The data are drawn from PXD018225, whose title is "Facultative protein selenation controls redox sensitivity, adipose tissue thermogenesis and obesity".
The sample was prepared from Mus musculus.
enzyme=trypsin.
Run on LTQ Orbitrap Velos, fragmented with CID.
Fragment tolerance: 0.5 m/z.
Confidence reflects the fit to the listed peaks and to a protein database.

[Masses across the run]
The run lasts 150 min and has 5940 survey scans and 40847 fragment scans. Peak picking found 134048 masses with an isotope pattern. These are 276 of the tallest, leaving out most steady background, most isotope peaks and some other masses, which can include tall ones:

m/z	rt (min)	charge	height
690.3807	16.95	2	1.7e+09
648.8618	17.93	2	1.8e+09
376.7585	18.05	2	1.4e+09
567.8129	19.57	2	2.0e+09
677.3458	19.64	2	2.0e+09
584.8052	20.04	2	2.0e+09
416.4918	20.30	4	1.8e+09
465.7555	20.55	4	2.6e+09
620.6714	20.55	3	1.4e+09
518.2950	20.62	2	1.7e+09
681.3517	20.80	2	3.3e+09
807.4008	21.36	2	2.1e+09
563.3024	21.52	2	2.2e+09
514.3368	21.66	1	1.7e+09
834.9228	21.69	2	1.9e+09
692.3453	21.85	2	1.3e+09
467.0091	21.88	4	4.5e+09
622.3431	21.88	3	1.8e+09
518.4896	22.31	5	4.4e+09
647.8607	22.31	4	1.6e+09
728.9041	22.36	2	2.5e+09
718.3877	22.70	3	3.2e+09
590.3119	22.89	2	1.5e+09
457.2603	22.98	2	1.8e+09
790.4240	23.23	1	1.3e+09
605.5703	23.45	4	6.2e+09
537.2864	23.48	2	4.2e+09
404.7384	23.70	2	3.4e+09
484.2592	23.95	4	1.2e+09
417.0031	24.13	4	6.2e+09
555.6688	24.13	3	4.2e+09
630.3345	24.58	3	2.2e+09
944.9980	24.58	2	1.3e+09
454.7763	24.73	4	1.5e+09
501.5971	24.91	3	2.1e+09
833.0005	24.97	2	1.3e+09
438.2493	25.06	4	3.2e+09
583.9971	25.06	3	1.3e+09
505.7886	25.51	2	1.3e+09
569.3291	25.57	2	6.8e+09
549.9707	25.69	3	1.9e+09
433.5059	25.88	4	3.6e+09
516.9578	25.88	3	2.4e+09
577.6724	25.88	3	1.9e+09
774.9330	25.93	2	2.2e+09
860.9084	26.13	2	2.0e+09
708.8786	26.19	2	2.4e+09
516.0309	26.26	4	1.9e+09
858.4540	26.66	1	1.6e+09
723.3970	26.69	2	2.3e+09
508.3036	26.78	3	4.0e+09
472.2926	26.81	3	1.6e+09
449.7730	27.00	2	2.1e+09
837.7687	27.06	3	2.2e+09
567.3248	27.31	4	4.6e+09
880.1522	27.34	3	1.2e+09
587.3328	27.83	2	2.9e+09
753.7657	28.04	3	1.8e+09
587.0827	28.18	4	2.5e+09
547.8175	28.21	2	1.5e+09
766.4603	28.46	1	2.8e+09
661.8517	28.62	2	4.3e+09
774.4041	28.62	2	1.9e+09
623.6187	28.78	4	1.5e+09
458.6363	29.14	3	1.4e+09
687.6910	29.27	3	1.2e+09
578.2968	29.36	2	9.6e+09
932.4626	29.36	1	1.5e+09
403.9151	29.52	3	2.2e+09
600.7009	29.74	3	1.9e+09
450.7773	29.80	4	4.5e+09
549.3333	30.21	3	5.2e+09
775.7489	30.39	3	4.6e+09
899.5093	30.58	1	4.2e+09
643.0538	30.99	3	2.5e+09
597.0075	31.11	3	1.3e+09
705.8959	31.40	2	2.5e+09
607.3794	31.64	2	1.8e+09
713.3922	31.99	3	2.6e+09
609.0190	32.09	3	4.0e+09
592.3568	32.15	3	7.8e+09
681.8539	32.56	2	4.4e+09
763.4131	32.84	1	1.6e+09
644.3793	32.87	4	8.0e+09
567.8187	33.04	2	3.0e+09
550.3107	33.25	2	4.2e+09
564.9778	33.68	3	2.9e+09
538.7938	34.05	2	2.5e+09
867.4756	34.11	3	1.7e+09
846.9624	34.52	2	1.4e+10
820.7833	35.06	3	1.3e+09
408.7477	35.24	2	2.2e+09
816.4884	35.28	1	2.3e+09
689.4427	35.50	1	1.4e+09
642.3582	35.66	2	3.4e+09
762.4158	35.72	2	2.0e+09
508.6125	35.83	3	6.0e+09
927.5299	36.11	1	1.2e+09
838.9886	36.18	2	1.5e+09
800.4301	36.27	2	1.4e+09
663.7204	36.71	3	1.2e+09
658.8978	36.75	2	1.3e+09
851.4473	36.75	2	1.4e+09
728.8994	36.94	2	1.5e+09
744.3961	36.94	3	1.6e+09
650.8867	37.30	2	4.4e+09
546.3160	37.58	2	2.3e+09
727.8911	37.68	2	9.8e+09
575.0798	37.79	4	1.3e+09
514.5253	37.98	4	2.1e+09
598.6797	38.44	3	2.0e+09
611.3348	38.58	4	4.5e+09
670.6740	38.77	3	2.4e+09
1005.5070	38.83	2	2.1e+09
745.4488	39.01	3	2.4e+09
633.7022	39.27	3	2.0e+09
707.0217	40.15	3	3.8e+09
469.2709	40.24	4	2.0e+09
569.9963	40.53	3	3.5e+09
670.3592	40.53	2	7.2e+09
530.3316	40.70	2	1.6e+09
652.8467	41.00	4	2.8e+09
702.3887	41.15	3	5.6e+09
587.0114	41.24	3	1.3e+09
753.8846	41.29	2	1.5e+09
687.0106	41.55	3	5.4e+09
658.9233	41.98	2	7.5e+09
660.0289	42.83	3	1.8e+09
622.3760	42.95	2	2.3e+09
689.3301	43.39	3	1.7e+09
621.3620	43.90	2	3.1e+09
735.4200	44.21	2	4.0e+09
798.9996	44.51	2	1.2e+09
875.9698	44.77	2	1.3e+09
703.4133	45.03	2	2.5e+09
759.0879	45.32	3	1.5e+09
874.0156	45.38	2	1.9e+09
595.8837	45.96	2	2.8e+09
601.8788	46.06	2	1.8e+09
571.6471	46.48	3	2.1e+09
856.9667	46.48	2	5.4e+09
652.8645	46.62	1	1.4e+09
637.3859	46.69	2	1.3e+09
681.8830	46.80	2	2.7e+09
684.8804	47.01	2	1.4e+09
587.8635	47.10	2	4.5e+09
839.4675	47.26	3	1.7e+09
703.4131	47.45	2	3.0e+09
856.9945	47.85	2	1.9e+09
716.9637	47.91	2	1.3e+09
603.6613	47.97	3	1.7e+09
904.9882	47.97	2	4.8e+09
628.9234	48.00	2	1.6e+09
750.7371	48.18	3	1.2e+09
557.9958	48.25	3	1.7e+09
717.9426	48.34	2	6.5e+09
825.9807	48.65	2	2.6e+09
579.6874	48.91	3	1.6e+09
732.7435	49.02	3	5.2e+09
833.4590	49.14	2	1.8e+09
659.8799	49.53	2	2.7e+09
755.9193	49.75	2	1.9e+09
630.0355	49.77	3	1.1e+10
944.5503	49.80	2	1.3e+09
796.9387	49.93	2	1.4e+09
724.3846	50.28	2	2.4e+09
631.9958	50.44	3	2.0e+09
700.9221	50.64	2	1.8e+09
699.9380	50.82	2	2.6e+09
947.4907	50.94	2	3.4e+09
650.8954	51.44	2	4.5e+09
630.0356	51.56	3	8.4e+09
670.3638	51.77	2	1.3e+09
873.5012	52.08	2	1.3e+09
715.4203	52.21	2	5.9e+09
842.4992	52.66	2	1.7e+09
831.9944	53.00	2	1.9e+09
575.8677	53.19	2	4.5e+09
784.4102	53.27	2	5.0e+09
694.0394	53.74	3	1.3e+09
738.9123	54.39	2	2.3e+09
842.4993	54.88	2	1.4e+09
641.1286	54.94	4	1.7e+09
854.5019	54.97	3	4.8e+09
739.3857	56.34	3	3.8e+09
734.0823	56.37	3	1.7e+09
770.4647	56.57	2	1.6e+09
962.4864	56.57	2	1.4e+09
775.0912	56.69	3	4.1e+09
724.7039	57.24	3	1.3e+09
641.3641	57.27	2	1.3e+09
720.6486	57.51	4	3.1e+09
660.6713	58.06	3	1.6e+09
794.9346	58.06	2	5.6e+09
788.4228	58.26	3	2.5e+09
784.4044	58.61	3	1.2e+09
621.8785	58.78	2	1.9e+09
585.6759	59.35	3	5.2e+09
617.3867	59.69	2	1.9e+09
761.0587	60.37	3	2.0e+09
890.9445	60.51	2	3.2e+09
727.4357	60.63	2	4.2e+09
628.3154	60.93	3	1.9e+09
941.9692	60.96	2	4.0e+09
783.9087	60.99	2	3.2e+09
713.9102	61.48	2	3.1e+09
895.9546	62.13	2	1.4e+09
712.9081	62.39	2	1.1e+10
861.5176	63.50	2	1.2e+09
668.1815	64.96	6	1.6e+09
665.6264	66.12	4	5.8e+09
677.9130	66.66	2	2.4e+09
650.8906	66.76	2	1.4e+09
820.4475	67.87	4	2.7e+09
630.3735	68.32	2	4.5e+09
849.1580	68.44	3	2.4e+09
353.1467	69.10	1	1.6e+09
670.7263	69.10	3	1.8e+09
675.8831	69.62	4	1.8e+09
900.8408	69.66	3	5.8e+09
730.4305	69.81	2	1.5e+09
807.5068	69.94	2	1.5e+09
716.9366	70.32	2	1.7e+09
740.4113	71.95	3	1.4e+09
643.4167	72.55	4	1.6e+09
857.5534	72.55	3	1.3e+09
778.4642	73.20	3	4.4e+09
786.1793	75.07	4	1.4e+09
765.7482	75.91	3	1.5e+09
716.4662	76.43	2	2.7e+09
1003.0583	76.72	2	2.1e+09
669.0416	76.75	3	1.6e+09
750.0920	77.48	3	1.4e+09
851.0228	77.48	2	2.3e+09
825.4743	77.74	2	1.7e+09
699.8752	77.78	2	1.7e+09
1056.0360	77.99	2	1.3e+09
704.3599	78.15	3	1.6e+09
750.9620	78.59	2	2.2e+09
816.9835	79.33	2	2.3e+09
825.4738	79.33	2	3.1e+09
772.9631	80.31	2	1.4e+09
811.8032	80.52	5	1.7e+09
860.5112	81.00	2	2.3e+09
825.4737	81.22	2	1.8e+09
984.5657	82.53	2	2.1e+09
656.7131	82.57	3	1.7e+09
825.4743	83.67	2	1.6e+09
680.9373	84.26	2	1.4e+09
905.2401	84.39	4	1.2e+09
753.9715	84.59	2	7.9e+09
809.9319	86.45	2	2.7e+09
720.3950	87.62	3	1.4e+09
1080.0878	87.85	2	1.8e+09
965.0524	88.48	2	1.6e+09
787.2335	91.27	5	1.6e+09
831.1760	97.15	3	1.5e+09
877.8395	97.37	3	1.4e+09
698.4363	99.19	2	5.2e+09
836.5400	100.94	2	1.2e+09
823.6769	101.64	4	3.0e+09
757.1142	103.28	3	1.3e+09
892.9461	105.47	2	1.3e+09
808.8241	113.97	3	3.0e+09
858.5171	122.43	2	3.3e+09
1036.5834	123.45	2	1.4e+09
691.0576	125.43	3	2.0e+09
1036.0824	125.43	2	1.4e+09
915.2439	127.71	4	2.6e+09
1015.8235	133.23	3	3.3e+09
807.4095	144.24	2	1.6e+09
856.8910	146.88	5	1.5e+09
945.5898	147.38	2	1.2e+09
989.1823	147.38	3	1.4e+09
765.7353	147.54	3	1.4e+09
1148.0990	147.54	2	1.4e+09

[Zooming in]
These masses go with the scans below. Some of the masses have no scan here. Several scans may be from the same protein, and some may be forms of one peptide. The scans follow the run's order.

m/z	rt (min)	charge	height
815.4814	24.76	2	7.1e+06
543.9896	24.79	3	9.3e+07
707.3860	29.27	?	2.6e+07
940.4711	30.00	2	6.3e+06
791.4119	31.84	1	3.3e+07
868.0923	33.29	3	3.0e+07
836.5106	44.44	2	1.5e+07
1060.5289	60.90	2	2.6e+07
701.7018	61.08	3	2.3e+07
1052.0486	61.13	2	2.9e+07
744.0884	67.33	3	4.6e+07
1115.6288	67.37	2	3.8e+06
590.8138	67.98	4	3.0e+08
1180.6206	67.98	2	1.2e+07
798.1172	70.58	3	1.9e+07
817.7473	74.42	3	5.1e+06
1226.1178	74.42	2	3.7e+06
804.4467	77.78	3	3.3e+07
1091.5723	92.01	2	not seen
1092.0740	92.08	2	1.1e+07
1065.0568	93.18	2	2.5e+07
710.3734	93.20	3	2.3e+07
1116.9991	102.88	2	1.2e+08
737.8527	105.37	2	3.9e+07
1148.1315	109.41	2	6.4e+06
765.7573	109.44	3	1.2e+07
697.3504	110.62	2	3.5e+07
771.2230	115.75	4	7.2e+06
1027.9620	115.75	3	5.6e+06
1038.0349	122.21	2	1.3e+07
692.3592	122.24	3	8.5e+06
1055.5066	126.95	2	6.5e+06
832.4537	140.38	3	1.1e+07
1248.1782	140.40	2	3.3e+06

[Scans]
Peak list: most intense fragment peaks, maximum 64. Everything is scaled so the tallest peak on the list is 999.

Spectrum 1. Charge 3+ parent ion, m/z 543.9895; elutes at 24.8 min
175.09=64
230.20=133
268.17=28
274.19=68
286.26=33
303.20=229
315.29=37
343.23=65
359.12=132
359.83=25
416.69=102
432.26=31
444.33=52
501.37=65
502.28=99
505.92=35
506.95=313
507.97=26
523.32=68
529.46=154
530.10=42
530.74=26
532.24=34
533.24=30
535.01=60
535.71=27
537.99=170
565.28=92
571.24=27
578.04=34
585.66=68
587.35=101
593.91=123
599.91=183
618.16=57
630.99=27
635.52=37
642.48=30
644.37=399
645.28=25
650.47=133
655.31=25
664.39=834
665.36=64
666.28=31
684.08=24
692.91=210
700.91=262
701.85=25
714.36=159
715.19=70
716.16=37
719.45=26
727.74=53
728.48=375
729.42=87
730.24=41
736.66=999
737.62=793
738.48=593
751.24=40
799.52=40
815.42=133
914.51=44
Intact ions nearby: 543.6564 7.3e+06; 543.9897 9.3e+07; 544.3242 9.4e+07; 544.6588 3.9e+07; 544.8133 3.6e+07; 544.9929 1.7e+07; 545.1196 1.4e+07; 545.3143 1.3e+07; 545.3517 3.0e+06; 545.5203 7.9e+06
Marked peaks:
175.09,y1 +R
303.20,y3 +GA
432.26,y4 +E
618.16,y5 +W
565.28,y8(2+) +PGK[TMT6plex]
593.91,y9(2+) +G
644.37,y10(2+) +T
343.23,b1 +[TMT6plex]-L
444.33,b2 +T
501.37,b3 +G
506.95,b6(2+) +PGK[TMT6plex]
599.91,b7(2+) +W
664.39,b8(2+) +E
692.91,b9(2+) +G
728.48,b10(2+) +A
315.29,a1
537.99,precursor-H2O(3+)
Peptide call: [TMT6plex]-LTGPGK[TMT6plex]WEGAR
Assignment confidence: high, 99%
Protein: Flavin-containing monooxygenase 1 (Fmo1, P50285)

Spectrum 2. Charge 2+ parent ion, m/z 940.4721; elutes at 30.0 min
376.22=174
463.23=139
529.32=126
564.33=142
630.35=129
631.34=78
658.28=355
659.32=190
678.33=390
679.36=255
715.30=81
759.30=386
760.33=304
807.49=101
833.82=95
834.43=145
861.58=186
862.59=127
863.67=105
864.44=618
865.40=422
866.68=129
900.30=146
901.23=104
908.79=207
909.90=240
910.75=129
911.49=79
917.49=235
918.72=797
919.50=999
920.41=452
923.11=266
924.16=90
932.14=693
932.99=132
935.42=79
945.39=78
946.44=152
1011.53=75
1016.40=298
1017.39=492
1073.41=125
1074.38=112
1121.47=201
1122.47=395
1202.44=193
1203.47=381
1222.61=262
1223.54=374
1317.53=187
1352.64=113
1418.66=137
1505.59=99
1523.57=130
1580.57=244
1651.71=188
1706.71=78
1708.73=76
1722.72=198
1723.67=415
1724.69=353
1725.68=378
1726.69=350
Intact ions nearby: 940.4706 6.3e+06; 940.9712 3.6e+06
Marked peaks:
376.22,y1 +K[TMT6plex]
463.23,y2 +S
564.33,y3 +T
678.33,y4 +N
807.49,y5 +E
864.44,y6 +G
935.42,y7 +A
1121.47,y8 +W
1222.61,y9 +T
529.32,b2 +[TMT6plex]-AC[Nethylmaleimide]
658.28,b3 +E
759.30,b4 +T
945.39,b5 +W
1016.40,b6 +A
1073.41,b7 +G
1202.44,b8 +E
630.35,a3
917.49,y7-H2O or a5
659.32,b3+i
865.40,y6+i
Peptide call: [TMT6plex]-AC[Nethylmaleimide]ETWAGENTSK[TMT6plex]
Assignment confidence: high, 99%
Protein: RIKEN cDNA 9330159F19 gene (9330159F19Rik, D3Z623)

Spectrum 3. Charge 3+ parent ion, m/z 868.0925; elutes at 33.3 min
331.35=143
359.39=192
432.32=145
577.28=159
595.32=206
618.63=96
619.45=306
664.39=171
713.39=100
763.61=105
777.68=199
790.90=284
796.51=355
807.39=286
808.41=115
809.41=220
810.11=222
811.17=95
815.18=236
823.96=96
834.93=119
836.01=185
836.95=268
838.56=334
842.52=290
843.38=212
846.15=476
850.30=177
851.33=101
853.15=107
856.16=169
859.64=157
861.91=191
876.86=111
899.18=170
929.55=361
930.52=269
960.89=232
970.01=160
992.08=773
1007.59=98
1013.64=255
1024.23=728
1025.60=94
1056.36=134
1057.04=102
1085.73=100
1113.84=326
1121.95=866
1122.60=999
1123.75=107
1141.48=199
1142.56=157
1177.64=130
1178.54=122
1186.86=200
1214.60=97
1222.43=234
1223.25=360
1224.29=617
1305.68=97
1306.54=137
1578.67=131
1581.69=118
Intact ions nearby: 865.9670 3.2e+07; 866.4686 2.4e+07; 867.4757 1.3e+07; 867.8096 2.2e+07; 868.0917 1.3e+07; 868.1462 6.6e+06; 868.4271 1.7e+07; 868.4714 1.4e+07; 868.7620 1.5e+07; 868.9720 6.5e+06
Marked peaks:
577.28,y4
664.39,y5 +S
763.61,y6 +V
850.30,y7 +S
331.35,b1 +[TMT6plex]-T
1007.59,b7
1122.60,b8 +D
1306.54,b10 +LA
876.86,b14(2+)
970.01,b16(2+) +SV
1013.64,b17(2+) +S
1085.73,b19(2+) +GS
1113.84,b20(2+) +G
851.33,y7+i
1123.75,b8+i
Peptide call: [TMT6plex]-TYANAEQDLASEDDSVSGSGK[TMT6plex]
Assignment confidence: fairly high, 90%
Protein: Multidrug resistance-associated protein 1 (Abcc1, O35379)

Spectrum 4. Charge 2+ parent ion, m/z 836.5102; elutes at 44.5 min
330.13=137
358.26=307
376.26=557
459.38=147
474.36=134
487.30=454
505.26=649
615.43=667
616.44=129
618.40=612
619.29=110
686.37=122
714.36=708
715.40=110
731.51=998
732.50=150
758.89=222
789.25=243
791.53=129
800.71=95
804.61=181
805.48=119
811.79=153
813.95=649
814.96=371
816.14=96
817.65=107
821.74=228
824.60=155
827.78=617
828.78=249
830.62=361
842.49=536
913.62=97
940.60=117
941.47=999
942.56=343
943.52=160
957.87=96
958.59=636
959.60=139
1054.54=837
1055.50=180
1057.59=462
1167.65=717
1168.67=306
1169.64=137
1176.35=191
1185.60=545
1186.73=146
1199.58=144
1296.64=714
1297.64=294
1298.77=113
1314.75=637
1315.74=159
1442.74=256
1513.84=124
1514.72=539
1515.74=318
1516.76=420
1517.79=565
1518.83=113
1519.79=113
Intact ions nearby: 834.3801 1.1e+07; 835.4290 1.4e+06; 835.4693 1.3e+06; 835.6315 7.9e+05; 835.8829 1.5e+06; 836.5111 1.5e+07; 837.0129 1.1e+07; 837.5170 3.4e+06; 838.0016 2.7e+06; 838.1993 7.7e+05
Marked peaks:
376.26,y1 +K[TMT6plex]
505.26,y2 +E
618.40,y3 +I
731.51,y4 +L
830.62,y5 +V
958.59,y6 +Q
1057.59,y7 +V
1185.60,y8 +Q
1314.75,y9 +E
487.30,b2 +[TMT6plex]-QE
615.43,b3 +Q
714.36,b4 +V
842.49,b5 +Q
941.47,b6 +V
1054.54,b7 +L
1167.65,b8 +I
1296.64,b9 +E
940.60,y6-H2O
330.13,a1
459.38,a2
686.37,a4
358.26,b1 or y1-H2O
827.78,precursor-H2O(2+)
616.44,b3+i
619.29,y3+i
715.40,b4+i
732.50,y4+i
942.56,b6+i
959.60,y6+i
1055.50,b7+i
1168.67,b8+i
1186.73,y8+i
1297.64,b9+i
1315.74,y9+i
Peptide call: [TMT6plex]-QEQVQVLIEK[TMT6plex]
Assignment confidence: high, 99%
Protein: 1-phosphatidylinositol 4,5-bisphosphate phosphodiesterase beta-1 (Plcb1, Q9Z1B3)

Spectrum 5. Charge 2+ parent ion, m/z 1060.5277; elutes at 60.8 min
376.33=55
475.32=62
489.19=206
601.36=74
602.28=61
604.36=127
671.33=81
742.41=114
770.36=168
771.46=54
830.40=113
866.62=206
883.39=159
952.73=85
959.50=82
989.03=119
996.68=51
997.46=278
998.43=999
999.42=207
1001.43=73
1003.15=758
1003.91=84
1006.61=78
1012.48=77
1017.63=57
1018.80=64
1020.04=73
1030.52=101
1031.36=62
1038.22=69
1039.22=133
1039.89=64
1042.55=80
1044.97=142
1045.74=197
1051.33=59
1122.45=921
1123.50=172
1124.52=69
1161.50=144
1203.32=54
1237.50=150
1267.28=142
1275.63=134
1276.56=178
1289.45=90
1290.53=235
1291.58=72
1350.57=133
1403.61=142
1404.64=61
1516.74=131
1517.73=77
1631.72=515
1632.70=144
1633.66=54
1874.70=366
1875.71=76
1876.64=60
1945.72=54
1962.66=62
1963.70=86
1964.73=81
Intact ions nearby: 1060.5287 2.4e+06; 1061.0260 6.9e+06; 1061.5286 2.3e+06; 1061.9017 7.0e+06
Marked peaks:
489.19,y4
604.36,y5 +D
830.40,y7 +LI
959.50,y8 +E
1122.45,y9 +Y
1237.50,y10 +D
1350.57,y11 +I
602.28,b4
671.33,b5 +S[Dehydrated]
770.36,b6 +V
883.39,b7 +I
998.43,b8 +D
1161.50,b9 +Y
1290.53,b10 +E
1403.61,b11 +L
1516.74,b12 +I
1631.72,b13 +D
1874.70,b15 +QD
1945.72,b16 +A
742.41,a6
1051.33,precursor-H2O(2+)
771.46,b6+i
999.42,b8+i
1123.50,y9+i
1291.58,b10+i
1404.64,b11+i
1517.73,b12+i
1632.70,b13+i
1875.71,b15+i
Peptide call: [TMT6plex]-AEDGS[Dehydrated]VIDYELIDQDAR
Assignment confidence: low, 55%
Next best: [TMT6plex]-AED[Dehydrated]GSVIDYELIDQDAR [very low, 20%]; [TMT6plex]-AE[Dehydrated]DGSVIDYELIDQDAR [very low, 10%]
Protein: Annexin A2 (Anxa2, P07356)

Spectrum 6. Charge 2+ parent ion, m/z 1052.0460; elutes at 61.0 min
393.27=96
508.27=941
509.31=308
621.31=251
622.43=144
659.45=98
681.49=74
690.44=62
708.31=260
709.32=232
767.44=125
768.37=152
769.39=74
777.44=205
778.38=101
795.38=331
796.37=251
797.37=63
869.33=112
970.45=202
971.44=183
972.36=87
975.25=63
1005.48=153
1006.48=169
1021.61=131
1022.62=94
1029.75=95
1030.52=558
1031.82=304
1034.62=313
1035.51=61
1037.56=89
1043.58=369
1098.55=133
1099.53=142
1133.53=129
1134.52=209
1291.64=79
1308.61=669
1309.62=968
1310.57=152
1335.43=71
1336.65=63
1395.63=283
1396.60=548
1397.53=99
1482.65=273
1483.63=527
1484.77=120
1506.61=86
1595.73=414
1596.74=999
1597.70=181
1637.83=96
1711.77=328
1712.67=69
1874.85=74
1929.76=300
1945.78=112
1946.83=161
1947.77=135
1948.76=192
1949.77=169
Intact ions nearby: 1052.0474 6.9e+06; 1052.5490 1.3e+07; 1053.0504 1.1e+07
Marked peaks:
768.37,y6
869.33,y7 +T
970.45,y8 +T
1098.55,y9 +Q
1308.61,y11 +PI
1395.63,y12 +S
1482.65,y13 +S
1595.73,y14 +L
393.27,b1 +[TMT6plex]-Y
508.27,b2 +D
621.31,b3 +L
708.31,b4 +S
795.38,b5 +S
1005.48,b7 +PI
1133.53,b8 +Q
1291.64,y11-NH3
690.44,b4-H2O
777.44,b5-H2O
1506.61,b12-NH3
767.44,a5
509.31,b2+i
769.39,y6+i
778.38,b5-H2O+i
Peptide call: [TMT6plex]-YDLSSPIQTTSTLYER
Assignment confidence: high, 99%
Protein: Transmembrane protein 214 (Tmem214, Q8BM55)

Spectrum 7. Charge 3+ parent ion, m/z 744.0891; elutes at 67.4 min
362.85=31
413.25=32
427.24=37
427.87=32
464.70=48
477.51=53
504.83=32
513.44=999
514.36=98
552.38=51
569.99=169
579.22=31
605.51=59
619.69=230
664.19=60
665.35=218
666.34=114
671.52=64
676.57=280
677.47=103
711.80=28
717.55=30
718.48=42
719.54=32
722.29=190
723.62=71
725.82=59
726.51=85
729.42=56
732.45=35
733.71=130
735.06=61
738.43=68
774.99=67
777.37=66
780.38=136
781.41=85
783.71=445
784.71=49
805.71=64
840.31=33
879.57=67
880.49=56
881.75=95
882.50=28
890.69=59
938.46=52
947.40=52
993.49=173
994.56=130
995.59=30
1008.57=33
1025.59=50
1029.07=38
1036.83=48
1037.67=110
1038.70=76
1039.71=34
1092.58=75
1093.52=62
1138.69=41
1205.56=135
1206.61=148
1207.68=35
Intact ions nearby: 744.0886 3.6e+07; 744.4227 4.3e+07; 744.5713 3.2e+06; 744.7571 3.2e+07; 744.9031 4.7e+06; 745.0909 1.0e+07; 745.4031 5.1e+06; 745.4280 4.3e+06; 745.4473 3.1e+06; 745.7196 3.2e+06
Marked peaks:
552.38,y4
665.35,y5 +I
780.38,y6 +D
879.57,y7 +V
993.49,y8 +N
1092.58,y9 +V
1205.56,y10 +I
427.24,b5(2+)
1025.59,b7 +GD
513.44,b7(2+)
1138.69,b8 +I
569.99,b8(2+)
619.69,b9(2+) +V
676.57,b10(2+) +N
783.71,b12(2+) +VD
666.34,y5+i
781.41,y6+i
994.56,y8+i
1093.52,y9+i
Peptide call: [TMT6plex]-RPLQEGDIVNVDITLYR
Assignment confidence: high, 99%
Protein: Methionine aminopeptidase 1 (Metap1, Q8BP48)

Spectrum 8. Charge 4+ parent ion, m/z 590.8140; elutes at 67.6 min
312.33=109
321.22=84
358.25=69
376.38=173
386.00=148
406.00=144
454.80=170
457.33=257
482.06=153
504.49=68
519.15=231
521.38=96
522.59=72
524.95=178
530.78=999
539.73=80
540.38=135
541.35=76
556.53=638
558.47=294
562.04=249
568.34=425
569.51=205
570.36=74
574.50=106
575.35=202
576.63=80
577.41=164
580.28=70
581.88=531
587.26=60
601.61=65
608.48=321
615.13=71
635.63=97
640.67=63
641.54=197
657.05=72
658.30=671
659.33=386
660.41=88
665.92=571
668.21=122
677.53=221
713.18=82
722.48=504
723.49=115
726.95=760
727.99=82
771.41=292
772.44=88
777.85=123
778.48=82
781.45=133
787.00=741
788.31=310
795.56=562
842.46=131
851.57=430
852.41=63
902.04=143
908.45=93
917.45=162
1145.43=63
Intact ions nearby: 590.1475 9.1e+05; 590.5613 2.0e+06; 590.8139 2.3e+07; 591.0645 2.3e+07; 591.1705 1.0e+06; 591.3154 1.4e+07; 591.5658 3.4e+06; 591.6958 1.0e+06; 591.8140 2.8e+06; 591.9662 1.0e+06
Marked peaks:
587.26,y4
658.30,y5 +A
771.41,y6 +L
908.45,y7 +H
454.80,y7(2+)
504.49,y8(2+) +V
539.73,y9(2+) +A
608.48,y10(2+) +H
406.00,y10(3+)
665.92,y11(2+) +D
722.48,y12(2+) +I
482.06,y12(3+)
787.00,y13(2+) +E
851.57,y14(2+) +E
902.04,y15(2+) +T
601.61,y15(3+)
635.63,y16(3+) +T
358.25,b2 +[TMT6plex]-AG
457.33,b3 +V
558.47,b4 +T
788.31,b6 +TE
917.45,b7 +E
1145.43,b9 +ID
677.53,b11(2+) +HA
726.95,b12(2+) +V
795.56,b13(2+) +H
530.78,b13(3+)
657.05,y11-H2O(2+)
568.34,b14(3+) or y14(3+)
772.44,y6+i
Peptide call: [TMT6plex]-AGVTTEEIDHAVHLAC[Nethylmaleimide]IAR
Assignment confidence: high, 99%
Protein: Methionine aminopeptidase 1 (Metap1, Q8BP48)

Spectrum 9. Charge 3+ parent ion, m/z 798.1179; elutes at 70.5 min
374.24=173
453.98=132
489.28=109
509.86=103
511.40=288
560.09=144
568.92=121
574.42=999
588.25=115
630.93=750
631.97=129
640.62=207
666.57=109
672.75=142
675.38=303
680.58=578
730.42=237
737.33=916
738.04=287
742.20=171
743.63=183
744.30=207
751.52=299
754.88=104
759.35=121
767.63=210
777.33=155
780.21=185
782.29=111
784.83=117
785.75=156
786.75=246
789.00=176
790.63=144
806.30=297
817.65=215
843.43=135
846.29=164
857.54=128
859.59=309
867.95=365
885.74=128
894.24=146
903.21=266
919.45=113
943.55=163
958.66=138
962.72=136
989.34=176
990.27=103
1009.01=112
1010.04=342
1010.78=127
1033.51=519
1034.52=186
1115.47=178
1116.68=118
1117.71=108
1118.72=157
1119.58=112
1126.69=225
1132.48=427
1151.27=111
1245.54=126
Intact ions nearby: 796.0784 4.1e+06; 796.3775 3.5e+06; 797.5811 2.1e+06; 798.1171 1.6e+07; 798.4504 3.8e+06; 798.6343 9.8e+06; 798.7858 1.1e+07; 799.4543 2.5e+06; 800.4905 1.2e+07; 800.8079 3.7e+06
Marked peaks:
374.24,y3 +AQR
489.28,y4 +D
588.25,y5 +V
675.38,y6 +S
806.30,y7 +M
919.45,y8 +L
1033.51,y9 +N
1132.48,y10 +V
1245.54,y11 +I
509.86,b6(2+)
574.42,b7(2+) +E
630.93,b8(2+) +I
680.58,b9(2+) +V
737.33,b10(2+) +N
859.59,b12(2+) +LM
903.21,b13(2+) +S
1010.04,b15(2+) +VD
943.55,b5-H2O or b14-H2O(2+)
1034.52,y9+i
Peptide call: [TMT6plex]-K[TMT6plex]SSTVGEIVNLMSVDAQR
Assignment confidence: high, 99%
Protein: Multidrug resistance-associated protein 1 (Abcc1, O35379)

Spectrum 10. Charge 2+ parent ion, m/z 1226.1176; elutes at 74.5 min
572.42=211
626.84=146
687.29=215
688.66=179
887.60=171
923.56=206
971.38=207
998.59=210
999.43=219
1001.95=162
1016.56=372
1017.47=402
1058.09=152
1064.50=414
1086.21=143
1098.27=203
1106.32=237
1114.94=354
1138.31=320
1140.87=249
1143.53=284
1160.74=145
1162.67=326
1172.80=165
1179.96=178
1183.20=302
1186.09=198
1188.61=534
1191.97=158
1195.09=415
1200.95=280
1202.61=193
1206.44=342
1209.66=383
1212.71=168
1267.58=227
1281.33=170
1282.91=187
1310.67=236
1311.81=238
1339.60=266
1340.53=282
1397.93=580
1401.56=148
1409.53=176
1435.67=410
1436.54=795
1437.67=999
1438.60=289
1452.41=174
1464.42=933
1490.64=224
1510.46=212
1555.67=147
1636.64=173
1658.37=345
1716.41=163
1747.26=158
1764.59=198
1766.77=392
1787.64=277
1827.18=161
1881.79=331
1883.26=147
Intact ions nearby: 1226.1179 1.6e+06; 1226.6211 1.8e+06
Marked peaks:
923.56,y5
1435.67,y10
572.42,b3 +[TMT6plex]-NID
687.29,b4 +D
1016.56,b7 +ESL
998.59,b7-H2O
999.43,b7-NH3
Peptide call: [TMT6plex]-NIDDESLPSSIQTMSC[Nethylmaleimide]K[TMT6plex]
Assignment confidence: fairly high, 90%
Protein: Transformation/transcription domain-associated protein (Trrap, A0A1D5RLL4)

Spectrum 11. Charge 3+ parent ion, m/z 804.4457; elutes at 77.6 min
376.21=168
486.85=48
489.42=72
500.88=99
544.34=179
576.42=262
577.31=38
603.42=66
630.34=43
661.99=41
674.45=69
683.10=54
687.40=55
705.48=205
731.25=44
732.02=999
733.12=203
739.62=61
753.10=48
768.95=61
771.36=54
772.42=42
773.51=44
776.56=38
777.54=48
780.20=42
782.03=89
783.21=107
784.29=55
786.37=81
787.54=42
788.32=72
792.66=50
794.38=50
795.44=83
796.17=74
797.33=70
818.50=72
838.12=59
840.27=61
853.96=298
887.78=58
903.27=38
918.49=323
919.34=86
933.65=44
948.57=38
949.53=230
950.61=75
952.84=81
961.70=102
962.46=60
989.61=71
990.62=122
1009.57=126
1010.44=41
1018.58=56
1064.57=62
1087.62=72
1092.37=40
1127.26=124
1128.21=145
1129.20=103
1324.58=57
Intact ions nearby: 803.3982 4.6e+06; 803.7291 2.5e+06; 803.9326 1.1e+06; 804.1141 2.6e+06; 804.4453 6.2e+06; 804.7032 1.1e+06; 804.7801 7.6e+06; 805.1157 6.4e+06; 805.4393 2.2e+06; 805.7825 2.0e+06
Marked peaks:
376.21,y1 +K[TMT6plex]
489.42,y2 +I
576.42,y3 +S
705.48,y4 +E
818.50,y5 +L
949.53,y6 +M
1064.57,y7 +D
1324.58,y9 +PY
500.88,b4(2+)
1087.62,b5 +S
544.34,b5(2+)
674.45,b7(2+) +PY
732.02,b8(2+) +D
853.96,b10(2+) +ML
918.49,b11(2+) +E
1018.58,b13(2+) +SI
687.40,y4-H2O
1009.57,b13-H2O(2+)
577.31,y3+i
950.61,y6+i
Peptide call: [TMT6plex]-YK[TMT6plex]SYSPYDMLESIK[TMT6plex]
Assignment confidence: high, 99%
Protein: Annexin A2 (Anxa2, P07356)

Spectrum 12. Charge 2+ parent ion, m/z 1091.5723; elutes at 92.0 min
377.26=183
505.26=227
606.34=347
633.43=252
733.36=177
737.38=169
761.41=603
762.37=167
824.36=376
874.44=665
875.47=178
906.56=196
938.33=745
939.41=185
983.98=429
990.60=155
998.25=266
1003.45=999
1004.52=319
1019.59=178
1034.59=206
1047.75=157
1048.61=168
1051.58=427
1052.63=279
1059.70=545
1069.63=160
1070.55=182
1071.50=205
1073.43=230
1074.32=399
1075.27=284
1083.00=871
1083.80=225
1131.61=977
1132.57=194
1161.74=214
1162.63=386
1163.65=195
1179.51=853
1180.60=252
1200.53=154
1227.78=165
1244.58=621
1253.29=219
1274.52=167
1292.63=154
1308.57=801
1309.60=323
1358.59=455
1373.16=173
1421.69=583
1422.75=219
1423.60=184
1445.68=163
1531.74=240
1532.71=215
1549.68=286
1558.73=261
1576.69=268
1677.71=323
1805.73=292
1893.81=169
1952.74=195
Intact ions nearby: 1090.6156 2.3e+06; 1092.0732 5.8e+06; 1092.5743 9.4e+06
Marked peaks:
606.34,y5
737.38,y6 +M
824.36,y7 +S
938.33,y8 +N
1051.58,y9 +L
1179.51,y10 +Q
1308.57,y11 +E
1421.69,y12 +L
1549.68,y13 +Q
1677.71,y14 +Q
1805.73,y15 +Q
377.26,b1 +[TMT6plex]-F
505.26,b2 +Q
633.43,b3 +Q
761.41,b4 +Q
874.44,b5 +L
1003.45,b6 +E
1131.61,b7 +Q
1244.58,b8 +L
1358.59,b9 +N
1445.68,b10 +S
1576.69,b11 +M
1893.81,b14 +GFI
1531.74,y13-H2O
1558.73,b11-H2O
733.36,a4
762.37,b4+i
875.47,b5+i
939.41,y8+i
1004.52,b6+i
1052.63,y9+i
1132.57,b7+i
1180.60,y10+i
1309.60,y11+i
1422.75,y12+i
Peptide call: [TMT6plex]-FQQQLEQLNSMGFINR
Assignment confidence: high, 99%
Protein: Ubiquilin-4 (Ubqln4, Q99NB8)

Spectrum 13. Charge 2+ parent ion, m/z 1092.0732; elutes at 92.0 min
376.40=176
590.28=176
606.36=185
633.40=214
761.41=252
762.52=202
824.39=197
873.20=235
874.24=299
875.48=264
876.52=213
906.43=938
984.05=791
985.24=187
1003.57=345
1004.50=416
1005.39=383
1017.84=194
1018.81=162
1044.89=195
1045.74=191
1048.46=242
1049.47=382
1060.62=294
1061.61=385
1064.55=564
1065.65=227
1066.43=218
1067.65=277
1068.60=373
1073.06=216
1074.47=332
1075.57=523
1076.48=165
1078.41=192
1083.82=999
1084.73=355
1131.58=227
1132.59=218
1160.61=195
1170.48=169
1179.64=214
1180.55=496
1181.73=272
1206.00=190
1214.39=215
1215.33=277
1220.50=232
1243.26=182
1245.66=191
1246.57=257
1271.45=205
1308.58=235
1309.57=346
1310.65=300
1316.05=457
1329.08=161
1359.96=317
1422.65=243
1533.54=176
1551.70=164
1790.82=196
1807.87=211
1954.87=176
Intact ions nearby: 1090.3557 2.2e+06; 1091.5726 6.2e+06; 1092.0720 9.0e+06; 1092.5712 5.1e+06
Marked peaks:
606.36,y5
824.39,y7 +SM
1179.64,y10 +QLN
590.28,y10(2+)
1308.58,y11 +E
633.40,b3 +[TMT6plex]-FQQ
761.41,b4 +Q
1003.57,b6 +LE
1131.58,b7 +Q
Peptide call: [TMT6plex]-FQQQLEQLNSMGFINR with an M+1 precursor
Assignment confidence: very low, 35%
Next best: [TMT6plex]-FQQQLEQ[Deamidated]LNSMGFINR [very low, 15%]; [TMT6plex]-FQQQLEQLNAM[Oxidation]GFLNR with an M+1 precursor [very low, 10%]; [TMT6plex]-FQQQLEQLN[Deamidated]SMGFINR [very low, 10%]
Protein: Ubiquilin-4 (Ubqln4, Q99NB8), if the peptide is right

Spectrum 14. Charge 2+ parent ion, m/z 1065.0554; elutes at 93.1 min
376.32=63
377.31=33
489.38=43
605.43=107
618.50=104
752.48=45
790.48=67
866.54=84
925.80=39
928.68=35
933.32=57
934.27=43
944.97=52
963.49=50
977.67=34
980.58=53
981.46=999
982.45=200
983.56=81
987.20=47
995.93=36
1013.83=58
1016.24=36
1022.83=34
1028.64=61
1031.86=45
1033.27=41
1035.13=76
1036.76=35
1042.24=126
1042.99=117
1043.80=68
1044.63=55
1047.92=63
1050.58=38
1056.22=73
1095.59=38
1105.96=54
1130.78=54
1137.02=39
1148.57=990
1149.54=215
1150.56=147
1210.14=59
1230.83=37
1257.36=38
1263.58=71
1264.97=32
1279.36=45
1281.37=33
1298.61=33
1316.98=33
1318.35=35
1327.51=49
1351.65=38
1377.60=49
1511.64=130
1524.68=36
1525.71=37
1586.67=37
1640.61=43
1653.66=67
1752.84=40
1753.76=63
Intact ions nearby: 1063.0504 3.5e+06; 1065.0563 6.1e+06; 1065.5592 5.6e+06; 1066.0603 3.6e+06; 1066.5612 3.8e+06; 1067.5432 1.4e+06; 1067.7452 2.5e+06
Marked peaks:
376.32,y1 +K[TMT6plex]
489.38,y2 +L
618.50,y3 +E
790.48,y5 +GD
1148.57,y8 +PNF
1263.58,y9 +D
1377.60,y10 +N
1524.68,y11 +F
1653.66,y12 +E
1752.84,y13 +V
605.43,b3 +[TMT6plex]-FVE
752.48,b4 +F
866.54,b5 +N
981.46,b6 +D
1511.64,b11
1640.61,b12 +E
1753.76,b13 +L
963.49,b6-H2O
1050.58,a7
1056.22,precursor-H2O(2+)
982.45,b6+i
1149.54,y8+i
1525.71,y11+i
Peptide call: [TMT6plex]-FVEFNDPNFGDELK[TMT6plex]
Assignment confidence: high, 99%
Protein: Transformation/transcription domain-associated protein (Trrap, A0A1D5RLL4)

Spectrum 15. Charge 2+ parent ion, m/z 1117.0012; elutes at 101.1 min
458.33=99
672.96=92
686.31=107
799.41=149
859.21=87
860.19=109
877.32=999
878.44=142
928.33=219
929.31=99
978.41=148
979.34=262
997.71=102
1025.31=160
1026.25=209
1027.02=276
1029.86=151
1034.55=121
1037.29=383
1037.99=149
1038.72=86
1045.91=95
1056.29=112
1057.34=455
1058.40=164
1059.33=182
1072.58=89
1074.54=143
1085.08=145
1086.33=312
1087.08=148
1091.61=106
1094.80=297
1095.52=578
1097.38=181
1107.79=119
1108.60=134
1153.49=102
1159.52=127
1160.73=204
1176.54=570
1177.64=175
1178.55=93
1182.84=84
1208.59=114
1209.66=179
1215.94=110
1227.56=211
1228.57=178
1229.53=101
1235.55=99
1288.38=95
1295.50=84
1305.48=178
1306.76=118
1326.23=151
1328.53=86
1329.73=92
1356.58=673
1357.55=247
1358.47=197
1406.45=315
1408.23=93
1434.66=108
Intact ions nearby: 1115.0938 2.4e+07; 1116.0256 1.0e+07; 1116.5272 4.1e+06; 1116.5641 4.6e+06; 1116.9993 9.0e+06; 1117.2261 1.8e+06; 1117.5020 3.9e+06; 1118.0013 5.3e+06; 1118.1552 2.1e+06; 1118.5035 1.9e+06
Marked peaks:
877.32,y6
1176.54,y9 +GLE
1305.48,y10 +E
1434.66,y11 +E
686.31,b2 +[TMT6plex]-C[Nethylmaleimide]C[Nethylmaleimide]
799.41,b3 +L
928.33,b4 +E
1057.34,b5 +E
1227.56,b7 +GL
1356.58,b8 +E
1086.33,a6
1328.53,a8
1107.79,precursor-H2O(2+)
878.44,y6+i
929.31,b4+i
1058.40,b5+i
1177.64,y9+i
1228.57,b7+i
1357.55,b8+i
Peptide call: [TMT6plex]-C[Nethylmaleimide]C[Nethylmaleimide]LEEGLEPTC[Nethylmaleimide]FER
Assignment confidence: high, 99%
Protein: Flavin-containing monooxygenase 1 (Fmo1, P50285)

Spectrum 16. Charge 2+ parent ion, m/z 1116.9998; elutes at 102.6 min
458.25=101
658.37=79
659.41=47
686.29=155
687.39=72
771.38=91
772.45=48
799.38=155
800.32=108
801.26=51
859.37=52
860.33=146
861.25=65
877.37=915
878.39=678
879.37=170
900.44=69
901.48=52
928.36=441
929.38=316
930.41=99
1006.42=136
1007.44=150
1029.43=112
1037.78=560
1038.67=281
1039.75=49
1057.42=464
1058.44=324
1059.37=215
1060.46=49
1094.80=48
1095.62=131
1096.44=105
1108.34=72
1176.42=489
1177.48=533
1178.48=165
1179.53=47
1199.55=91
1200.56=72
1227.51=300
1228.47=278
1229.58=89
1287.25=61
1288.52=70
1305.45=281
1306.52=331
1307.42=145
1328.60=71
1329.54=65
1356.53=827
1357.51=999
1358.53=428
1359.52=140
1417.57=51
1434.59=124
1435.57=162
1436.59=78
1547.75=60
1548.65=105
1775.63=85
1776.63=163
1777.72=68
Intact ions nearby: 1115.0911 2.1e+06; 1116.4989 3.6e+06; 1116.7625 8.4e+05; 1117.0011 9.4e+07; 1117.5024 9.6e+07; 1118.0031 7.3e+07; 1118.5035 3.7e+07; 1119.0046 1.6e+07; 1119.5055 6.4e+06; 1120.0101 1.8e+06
The same precursor as scan 15, but 2 min later. Recurring here: scan 15's b4, b5, b7, b8, y6, y9, y10 and y11.
Marked peaks:
877.37,y6
1006.42,y7 +E
1176.42,y9 +GL
1305.45,y10 +E
1434.59,y11 +E
1547.75,y12 +L
1775.63,y13 +C[Nethylmaleimide]
458.25,b1 +[TMT6plex]-C[Nethylmaleimide]
686.29,b2 +C[Nethylmaleimide]
799.38,b3 +L
928.36,b4 +E
1057.42,b5 +E
1227.51,b7 +GL
1356.53,b8 +E
859.37,y6-H2O
860.33,y6-NH3
1288.52,y10-NH3
1417.57,y11-NH3
1435.57,b9-H2O
658.37,a2
771.38,a3
900.44,a4
1029.43,a5
1199.55,a7
1328.60,a8
687.39,b2+i
861.25,y6-NH3+i
929.38,b4+i
1058.44,b5+i
1228.47,b7+i
Peptide call: [TMT6plex]-C[Nethylmaleimide]C[Nethylmaleimide]LEEGLEPTC[Nethylmaleimide]FER
Assignment confidence: high, 99%
Protein: Flavin-containing monooxygenase 1 (Fmo1, P50285)

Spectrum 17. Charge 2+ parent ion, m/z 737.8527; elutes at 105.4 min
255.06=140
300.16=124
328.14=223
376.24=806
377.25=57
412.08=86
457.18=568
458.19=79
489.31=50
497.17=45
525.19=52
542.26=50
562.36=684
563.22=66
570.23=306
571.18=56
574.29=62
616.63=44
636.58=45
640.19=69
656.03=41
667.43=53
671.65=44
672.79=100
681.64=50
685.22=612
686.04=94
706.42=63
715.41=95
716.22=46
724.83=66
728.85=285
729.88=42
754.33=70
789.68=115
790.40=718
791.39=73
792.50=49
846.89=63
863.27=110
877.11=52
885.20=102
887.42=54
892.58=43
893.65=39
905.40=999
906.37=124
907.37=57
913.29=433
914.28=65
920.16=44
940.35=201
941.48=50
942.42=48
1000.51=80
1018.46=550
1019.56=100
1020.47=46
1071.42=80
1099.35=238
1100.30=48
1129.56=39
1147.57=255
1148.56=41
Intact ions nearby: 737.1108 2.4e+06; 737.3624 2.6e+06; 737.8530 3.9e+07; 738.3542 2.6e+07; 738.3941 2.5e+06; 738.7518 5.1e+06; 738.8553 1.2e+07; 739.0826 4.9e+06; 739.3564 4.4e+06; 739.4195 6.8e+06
Marked peaks:
376.24,y1 +K[TMT6plex]
562.36,y2 +W
790.40,y3 +C[Nethylmaleimide]
905.40,y4 +D
1018.46,y5 +L
1147.57,y6 +E
574.29,y6(2+)
328.14,b2 +C[Nethylmaleimide]V
457.18,b3 +E
570.23,b4 +L
685.22,b5 +D
913.29,b6 +C[Nethylmaleimide]
1099.35,b7 +W
887.42,y4-H2O
1000.51,y5-H2O
1129.56,y6-H2O
300.16,a2
542.26,a4
1071.42,a7
728.85,precursor-H2O(2+)
377.25,y1+i
458.19,b3+i
563.22,y2+i
571.18,b4+i
686.04,b5+i
791.39,y3+i
906.37,y4+i
914.28,b6+i
1019.56,y5+i
1100.30,b7+i
1148.56,y6+i
Peptide call: C[Nethylmaleimide]VELDC[Nethylmaleimide]WK[TMT6plex]
Assignment confidence: high, 99%
Protein: 1-phosphatidylinositol 4,5-bisphosphate phosphodiesterase beta-1 (Plcb1, Q9Z1B3) (or a close relative)

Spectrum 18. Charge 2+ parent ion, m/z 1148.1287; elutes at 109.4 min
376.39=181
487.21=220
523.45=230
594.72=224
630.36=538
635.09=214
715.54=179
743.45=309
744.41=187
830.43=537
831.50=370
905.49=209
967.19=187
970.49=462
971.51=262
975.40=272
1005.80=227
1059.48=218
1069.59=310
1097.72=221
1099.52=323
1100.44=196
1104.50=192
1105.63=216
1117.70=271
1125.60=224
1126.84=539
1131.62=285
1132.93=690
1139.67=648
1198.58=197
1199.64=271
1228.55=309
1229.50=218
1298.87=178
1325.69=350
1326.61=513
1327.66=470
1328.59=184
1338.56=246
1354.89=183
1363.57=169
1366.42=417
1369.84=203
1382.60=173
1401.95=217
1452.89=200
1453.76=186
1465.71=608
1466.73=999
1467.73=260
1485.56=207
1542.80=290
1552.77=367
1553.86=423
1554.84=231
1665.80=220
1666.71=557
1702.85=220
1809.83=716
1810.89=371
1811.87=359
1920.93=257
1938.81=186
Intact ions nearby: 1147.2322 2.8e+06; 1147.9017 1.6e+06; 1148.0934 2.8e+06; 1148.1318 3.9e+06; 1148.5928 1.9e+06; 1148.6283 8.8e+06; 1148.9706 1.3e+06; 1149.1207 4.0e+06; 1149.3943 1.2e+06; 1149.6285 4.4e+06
Marked peaks:
376.39,y1 +K[TMT6plex]
523.45,y2 +F
970.49,y6
1099.52,y7 +E
1198.58,y8 +V
1465.71,y11 +PGL
1552.77,y12 +S
1665.80,y13 +I
630.36,b3 +[TMT6plex]-ATC[Nethylmaleimide]
743.45,b4 +I
830.43,b5 +S
1097.72,b8 +PGL
1325.69,b10 +VE
715.54,a4
744.41,b4+i
831.50,b5+i
971.51,y6+i
1100.44,y7+i
1553.86,y12+i
Peptide call: [TMT6plex]-ATC[Nethylmaleimide]ISPGLVETQFAFK[TMT6plex]
Assignment confidence: high, 99%
Protein: Dehydrogenase/reductase SDR family member 11 (Dhrs11, Q3U0B3)

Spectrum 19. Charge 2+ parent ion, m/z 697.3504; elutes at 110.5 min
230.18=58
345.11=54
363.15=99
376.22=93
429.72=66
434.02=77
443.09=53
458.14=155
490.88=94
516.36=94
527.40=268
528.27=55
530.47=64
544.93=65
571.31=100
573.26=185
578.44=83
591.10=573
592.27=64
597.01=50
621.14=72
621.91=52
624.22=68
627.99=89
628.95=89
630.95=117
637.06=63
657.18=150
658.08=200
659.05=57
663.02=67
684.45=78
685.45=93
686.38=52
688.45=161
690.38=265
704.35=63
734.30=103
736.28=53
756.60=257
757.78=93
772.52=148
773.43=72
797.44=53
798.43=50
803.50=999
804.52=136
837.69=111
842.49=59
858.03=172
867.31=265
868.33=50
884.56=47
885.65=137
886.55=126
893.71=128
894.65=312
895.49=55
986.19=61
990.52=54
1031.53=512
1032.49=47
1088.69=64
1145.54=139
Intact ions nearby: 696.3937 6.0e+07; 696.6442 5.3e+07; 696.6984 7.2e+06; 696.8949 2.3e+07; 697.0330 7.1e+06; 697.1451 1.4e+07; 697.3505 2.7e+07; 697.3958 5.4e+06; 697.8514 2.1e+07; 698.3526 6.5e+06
Marked peaks:
363.15,y4
591.10,y5 +C[Nethylmaleimide]
704.35,y6 +L
867.31,y7 +Y
527.40,b3 +[TMT6plex]-ALL
690.38,b4 +Y
803.50,b5 +L
1031.53,b6 +C[Nethylmaleimide]
1088.69,b7 +G
1145.54,b8 +G
345.11,y4-H2O
688.45,precursor-H2O(2+)
528.27,b3+i
592.27,y5+i
804.52,b5+i
868.33,y7+i
1032.49,b6+i
Peptide call: [TMT6plex]-ALLYLC[Nethylmaleimide]GGDD
Assignment confidence: high, 99%
Protein: Annexin A2 (Anxa2, P07356)

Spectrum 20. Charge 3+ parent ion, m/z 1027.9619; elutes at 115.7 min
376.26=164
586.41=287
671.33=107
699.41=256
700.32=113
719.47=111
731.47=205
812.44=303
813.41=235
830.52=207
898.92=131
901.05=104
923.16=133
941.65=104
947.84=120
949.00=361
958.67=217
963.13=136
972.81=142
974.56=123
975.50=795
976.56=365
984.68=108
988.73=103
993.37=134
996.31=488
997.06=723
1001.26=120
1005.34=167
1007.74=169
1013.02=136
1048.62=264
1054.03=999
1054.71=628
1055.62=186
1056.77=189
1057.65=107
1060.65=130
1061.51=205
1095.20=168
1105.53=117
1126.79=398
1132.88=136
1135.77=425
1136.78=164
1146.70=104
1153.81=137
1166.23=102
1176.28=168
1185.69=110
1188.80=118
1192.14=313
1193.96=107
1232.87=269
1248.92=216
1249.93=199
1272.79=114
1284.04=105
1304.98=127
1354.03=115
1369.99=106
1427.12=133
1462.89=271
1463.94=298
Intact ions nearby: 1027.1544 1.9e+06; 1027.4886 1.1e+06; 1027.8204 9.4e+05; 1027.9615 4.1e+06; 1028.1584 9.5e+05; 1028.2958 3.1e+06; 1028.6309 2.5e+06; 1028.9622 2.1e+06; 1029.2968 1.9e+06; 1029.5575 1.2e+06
Relative to scan 4, the neutral mass is about 1409.86 Da heavier. The peaks in common include that scan's y1, y4, y5, y6 and y8.
Marked peaks:
376.26,y1 +K[TMT6plex]
731.47,y4 +LIE
830.52,y5 +V
958.67,y6 +Q
1185.69,y8 +QV
1054.03,y14(2+)
1135.77,y15(2+) +Y
1192.14,y16(2+) +L
1248.92,y17(2+) +I
586.41,b3 +[TMT6plex]-LNE
699.41,b4 +I
812.44,b5 +L
975.50,b6 +Y
949.00,b12(2+)
1013.02,b13(2+) +Q
1126.79,b15(2+) +VQ
1176.28,b16(2+) +V
1232.87,b17(2+) +L
1354.03,b19(2+) +IE
941.65,y6-NH3
700.32,b4+i
976.56,b6+i
Peptide call: [TMT6plex]-LNEILYPPLK[TMT6plex]QEQVQVLIEK[TMT6plex]
Assignment confidence: high, 99%
Protein: 1-phosphatidylinositol 4,5-bisphosphate phosphodiesterase beta-1 (Plcb1, Q9Z1B3)

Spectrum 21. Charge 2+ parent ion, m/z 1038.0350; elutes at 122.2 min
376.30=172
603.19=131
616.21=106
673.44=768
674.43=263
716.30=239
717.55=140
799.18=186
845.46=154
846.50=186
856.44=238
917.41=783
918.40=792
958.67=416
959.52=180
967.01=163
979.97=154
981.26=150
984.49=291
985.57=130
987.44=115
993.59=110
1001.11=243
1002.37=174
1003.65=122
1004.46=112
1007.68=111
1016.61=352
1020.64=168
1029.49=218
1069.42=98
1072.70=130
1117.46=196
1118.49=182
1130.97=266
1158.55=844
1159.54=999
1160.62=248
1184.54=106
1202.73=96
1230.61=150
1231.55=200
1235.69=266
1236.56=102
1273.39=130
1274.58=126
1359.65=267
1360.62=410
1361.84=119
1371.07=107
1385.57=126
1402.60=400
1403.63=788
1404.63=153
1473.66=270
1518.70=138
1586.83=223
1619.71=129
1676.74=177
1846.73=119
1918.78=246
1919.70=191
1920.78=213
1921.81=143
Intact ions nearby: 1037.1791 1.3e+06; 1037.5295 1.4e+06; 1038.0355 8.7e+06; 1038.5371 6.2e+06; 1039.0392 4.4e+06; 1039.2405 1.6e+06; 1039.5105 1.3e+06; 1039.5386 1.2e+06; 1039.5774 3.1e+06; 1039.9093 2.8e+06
Marked peaks:
603.19,y4
716.30,y5 +I
845.46,y6 +E
958.67,y7 +I
1158.55,y9 +SL
1402.60,y11 +ED
673.44,b5
917.41,b7 +ED
1004.46,b8 +S
1117.46,b9 +L
1230.61,b10 +I
1359.65,b11 +E
674.43,b5+i
959.52,y7+i
Peptide call: [TMT6plex]-GLGTDEDSLIEIIC[Nethylmaleimide]SR
Assignment confidence: high, 99%
Protein: Annexin A2 (Anxa2, P07356)

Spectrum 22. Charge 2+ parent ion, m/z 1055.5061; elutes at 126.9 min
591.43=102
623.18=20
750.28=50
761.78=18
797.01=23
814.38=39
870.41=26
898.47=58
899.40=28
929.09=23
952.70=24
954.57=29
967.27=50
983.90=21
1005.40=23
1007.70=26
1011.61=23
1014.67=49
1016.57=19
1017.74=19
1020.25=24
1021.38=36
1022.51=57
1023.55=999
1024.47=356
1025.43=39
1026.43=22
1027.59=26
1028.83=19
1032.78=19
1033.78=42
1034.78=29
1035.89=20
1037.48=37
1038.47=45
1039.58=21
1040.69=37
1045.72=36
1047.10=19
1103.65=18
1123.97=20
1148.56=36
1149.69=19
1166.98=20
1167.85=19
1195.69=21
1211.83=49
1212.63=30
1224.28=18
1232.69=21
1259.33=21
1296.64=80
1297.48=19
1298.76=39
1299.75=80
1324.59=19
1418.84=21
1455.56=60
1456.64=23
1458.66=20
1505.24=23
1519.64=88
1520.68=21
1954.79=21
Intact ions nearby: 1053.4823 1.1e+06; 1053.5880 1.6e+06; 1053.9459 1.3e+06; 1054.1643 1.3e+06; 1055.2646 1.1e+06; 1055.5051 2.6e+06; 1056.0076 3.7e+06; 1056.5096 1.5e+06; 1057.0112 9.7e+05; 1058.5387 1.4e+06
Marked peaks:
814.38,y6
1519.64,y12
591.43,b3 +[TMT6plex]-VFD
898.47,b6 +SGY
1296.64,b9 +PWD
870.41,a6
899.40,b6+i
1297.48,b9+i
1520.68,y12+i
Peptide call: [TMT6plex]-VFDSGYPWDM[Oxidation]IFMTR
Assignment confidence: very low, 20%
Next best: [TMT6plex]-VFDSGYPWDMIFM[Oxidation]TR [very low, 15%]
Protein: Flavin-containing monooxygenase 1 (Fmo1, P50285), if the peptide is right

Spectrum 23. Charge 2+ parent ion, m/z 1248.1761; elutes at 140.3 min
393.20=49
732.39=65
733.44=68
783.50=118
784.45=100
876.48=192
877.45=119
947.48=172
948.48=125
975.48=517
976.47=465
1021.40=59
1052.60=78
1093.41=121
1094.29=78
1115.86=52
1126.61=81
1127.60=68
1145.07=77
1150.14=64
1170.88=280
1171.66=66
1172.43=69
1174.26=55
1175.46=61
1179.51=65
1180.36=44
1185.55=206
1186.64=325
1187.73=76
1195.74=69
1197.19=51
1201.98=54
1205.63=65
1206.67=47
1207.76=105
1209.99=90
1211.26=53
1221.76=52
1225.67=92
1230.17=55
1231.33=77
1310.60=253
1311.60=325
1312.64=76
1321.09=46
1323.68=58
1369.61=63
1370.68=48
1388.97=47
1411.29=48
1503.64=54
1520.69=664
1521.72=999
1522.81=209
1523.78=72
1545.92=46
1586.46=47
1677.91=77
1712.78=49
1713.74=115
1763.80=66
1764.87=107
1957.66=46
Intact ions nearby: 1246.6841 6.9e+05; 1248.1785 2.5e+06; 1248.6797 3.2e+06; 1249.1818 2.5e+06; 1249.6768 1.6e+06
Marked peaks:
783.50,y4
1126.61,y7 +PMD
1310.60,y9 +PS
1520.69,y11 +PL
1763.80,y14 +SGV
393.20,b1 +[TMT6plex]-Y
732.39,b4 +PLE
876.48,b6 +SG
975.48,b7 +V
1185.55,b9 +PL
1369.61,b11 +PS
1712.78,b14 +PMD
1503.64,y11-NH3
947.48,a7
877.45,b6+i
1127.60,y7+i
1370.68,b11+i
Peptide call: [TMT6plex]-YPLESGVPLPSPMDLMYK[TMT6plex]
Assignment confidence: fairly high, 90%
Protein: 1-phosphatidylinositol 4,5-bisphosphate phosphodiesterase beta-1 (Plcb1, Q9Z1B3)

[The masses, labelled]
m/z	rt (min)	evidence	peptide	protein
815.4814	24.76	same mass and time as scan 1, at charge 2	[TMT6plex]-LTGPGK[TMT6plex]WEGAR	Fmo1
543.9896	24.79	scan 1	[TMT6plex]-LTGPGK[TMT6plex]WEGAR	Fmo1
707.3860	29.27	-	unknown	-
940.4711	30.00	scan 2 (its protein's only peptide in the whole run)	[TMT6plex]-AC[Nethylmaleimide]ETWAGENTSK[TMT6plex]	RIKEN cDNA 9330159F19 gene (D3Z623) (rests on one peptide)
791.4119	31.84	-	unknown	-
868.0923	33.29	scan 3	[TMT6plex]-TYANAEQDLASEDDSVSGSGK[TMT6plex]	Abcc1
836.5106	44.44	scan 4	[TMT6plex]-QEQVQVLIEK[TMT6plex]	Plcb1
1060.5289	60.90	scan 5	[TMT6plex]-AEDGS[Dehydrated]VIDYELIDQDAR (site uncertain)	Anxa2
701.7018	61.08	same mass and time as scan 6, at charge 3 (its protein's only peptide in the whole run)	[TMT6plex]-YDLSSPIQTTSTLYER	Tmem214 (rests on one peptide)
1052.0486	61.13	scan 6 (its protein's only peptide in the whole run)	[TMT6plex]-YDLSSPIQTTSTLYER	Tmem214 (rests on one peptide)
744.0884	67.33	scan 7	[TMT6plex]-RPLQEGDIVNVDITLYR	Metap1
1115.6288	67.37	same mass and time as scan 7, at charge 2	[TMT6plex]-RPLQEGDIVNVDITLYR	Metap1
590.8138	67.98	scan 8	[TMT6plex]-AGVTTEEIDHAVHLAC[Nethylmaleimide]IAR	Metap1
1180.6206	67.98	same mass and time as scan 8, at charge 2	[TMT6plex]-AGVTTEEIDHAVHLAC[Nethylmaleimide]IAR	Metap1
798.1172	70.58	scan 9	[TMT6plex]-K[TMT6plex]SSTVGEIVNLMSVDAQR	Abcc1
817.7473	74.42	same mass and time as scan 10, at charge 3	[TMT6plex]-NIDDESLPSSIQTMSC[Nethylmaleimide]K[TMT6plex]	Trrap
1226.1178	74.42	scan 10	[TMT6plex]-NIDDESLPSSIQTMSC[Nethylmaleimide]K[TMT6plex]	Trrap
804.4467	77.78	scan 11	[TMT6plex]-YK[TMT6plex]SYSPYDMLESIK[TMT6plex]	Anxa2
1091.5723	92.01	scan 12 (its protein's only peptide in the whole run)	[TMT6plex]-FQQQLEQLNSMGFINR	Ubqln4 (rests on one peptide)
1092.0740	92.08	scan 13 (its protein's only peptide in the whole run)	[TMT6plex]-FQQQLEQLNSMGFINR with an M+1 precursor (only a guess)	Ubqln4, if the peptide is right (rests on one peptide)
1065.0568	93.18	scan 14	[TMT6plex]-FVEFNDPNFGDELK[TMT6plex]	Trrap
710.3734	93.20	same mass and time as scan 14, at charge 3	[TMT6plex]-FVEFNDPNFGDELK[TMT6plex]	Trrap
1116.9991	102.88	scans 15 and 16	[TMT6plex]-C[Nethylmaleimide]C[Nethylmaleimide]LEEGLEPTC[Nethylmaleimide]FER	Fmo1
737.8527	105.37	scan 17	C[Nethylmaleimide]VELDC[Nethylmaleimide]WK[TMT6plex]	Plcb1 (or a close relative)
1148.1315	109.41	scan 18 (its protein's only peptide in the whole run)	[TMT6plex]-ATC[Nethylmaleimide]ISPGLVETQFAFK[TMT6plex]	Dhrs11 (rests on one peptide)
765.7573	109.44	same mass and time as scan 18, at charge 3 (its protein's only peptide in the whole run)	[TMT6plex]-ATC[Nethylmaleimide]ISPGLVETQFAFK[TMT6plex]	Dhrs11 (rests on one peptide)
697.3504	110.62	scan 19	[TMT6plex]-ALLYLC[Nethylmaleimide]GGDD	Anxa2
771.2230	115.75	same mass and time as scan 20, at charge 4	[TMT6plex]-LNEILYPPLK[TMT6plex]QEQVQVLIEK[TMT6plex]	Plcb1
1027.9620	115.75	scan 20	[TMT6plex]-LNEILYPPLK[TMT6plex]QEQVQVLIEK[TMT6plex]	Plcb1
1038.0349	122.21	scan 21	[TMT6plex]-GLGTDEDSLIEIIC[Nethylmaleimide]SR	Anxa2
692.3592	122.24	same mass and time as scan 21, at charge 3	[TMT6plex]-GLGTDEDSLIEIIC[Nethylmaleimide]SR	Anxa2
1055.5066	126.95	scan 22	[TMT6plex]-VFDSGYPWDM[Oxidation]IFMTR (only a guess)	Fmo1, if the peptide is right
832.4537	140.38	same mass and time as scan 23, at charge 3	[TMT6plex]-YPLESGVPLPSPMDLMYK[TMT6plex]	Plcb1
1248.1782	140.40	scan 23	[TMT6plex]-YPLESGVPLPSPMDLMYK[TMT6plex]	Plcb1

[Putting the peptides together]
- Scans 1, 15 and 16: 2 peptides of Flavin-containing monooxygenase 1 (Fmo1, P50285). These scans cover residues 20-33 and 475-485 of its 532 residues. Scan 22 may belong here too.
- Scans 3 and 9: 2 peptides of Multidrug resistance-associated protein 1 (Abcc1, O35379). These scans cover residues 417-434 and 868-888 of its 1528 residues.
- Scans 4, 17, 20 and 23: 4 peptides of 1-phosphatidylinositol 4,5-bisphosphate phosphodiesterase beta-1 (Plcb1, Q9Z1B3). These scans cover residues 258-277, 359-366 and 444-461 of its 1216 residues. 1 of the peptides could also come from a close relative.
- Scans 5, 11, 19 and 21: 4 peptides of Annexin A2 (Anxa2, P07356). These scans cover residues 120-135, 180-196, 232-245 and 330-339 of its 339 residues.
- Scans 7 and 8: 2 peptides of Methionine aminopeptidase 1 (Metap1, Q8BP48). These scans cover residues 159-177 and 209-225 of its 386 residues.
- Scans 10 and 14: 2 peptides of Transformation/transcription domain-associated protein (Trrap, A0A1D5RLL4). These scans cover residues 405-421 and 1757-1770 of its 3859 residues.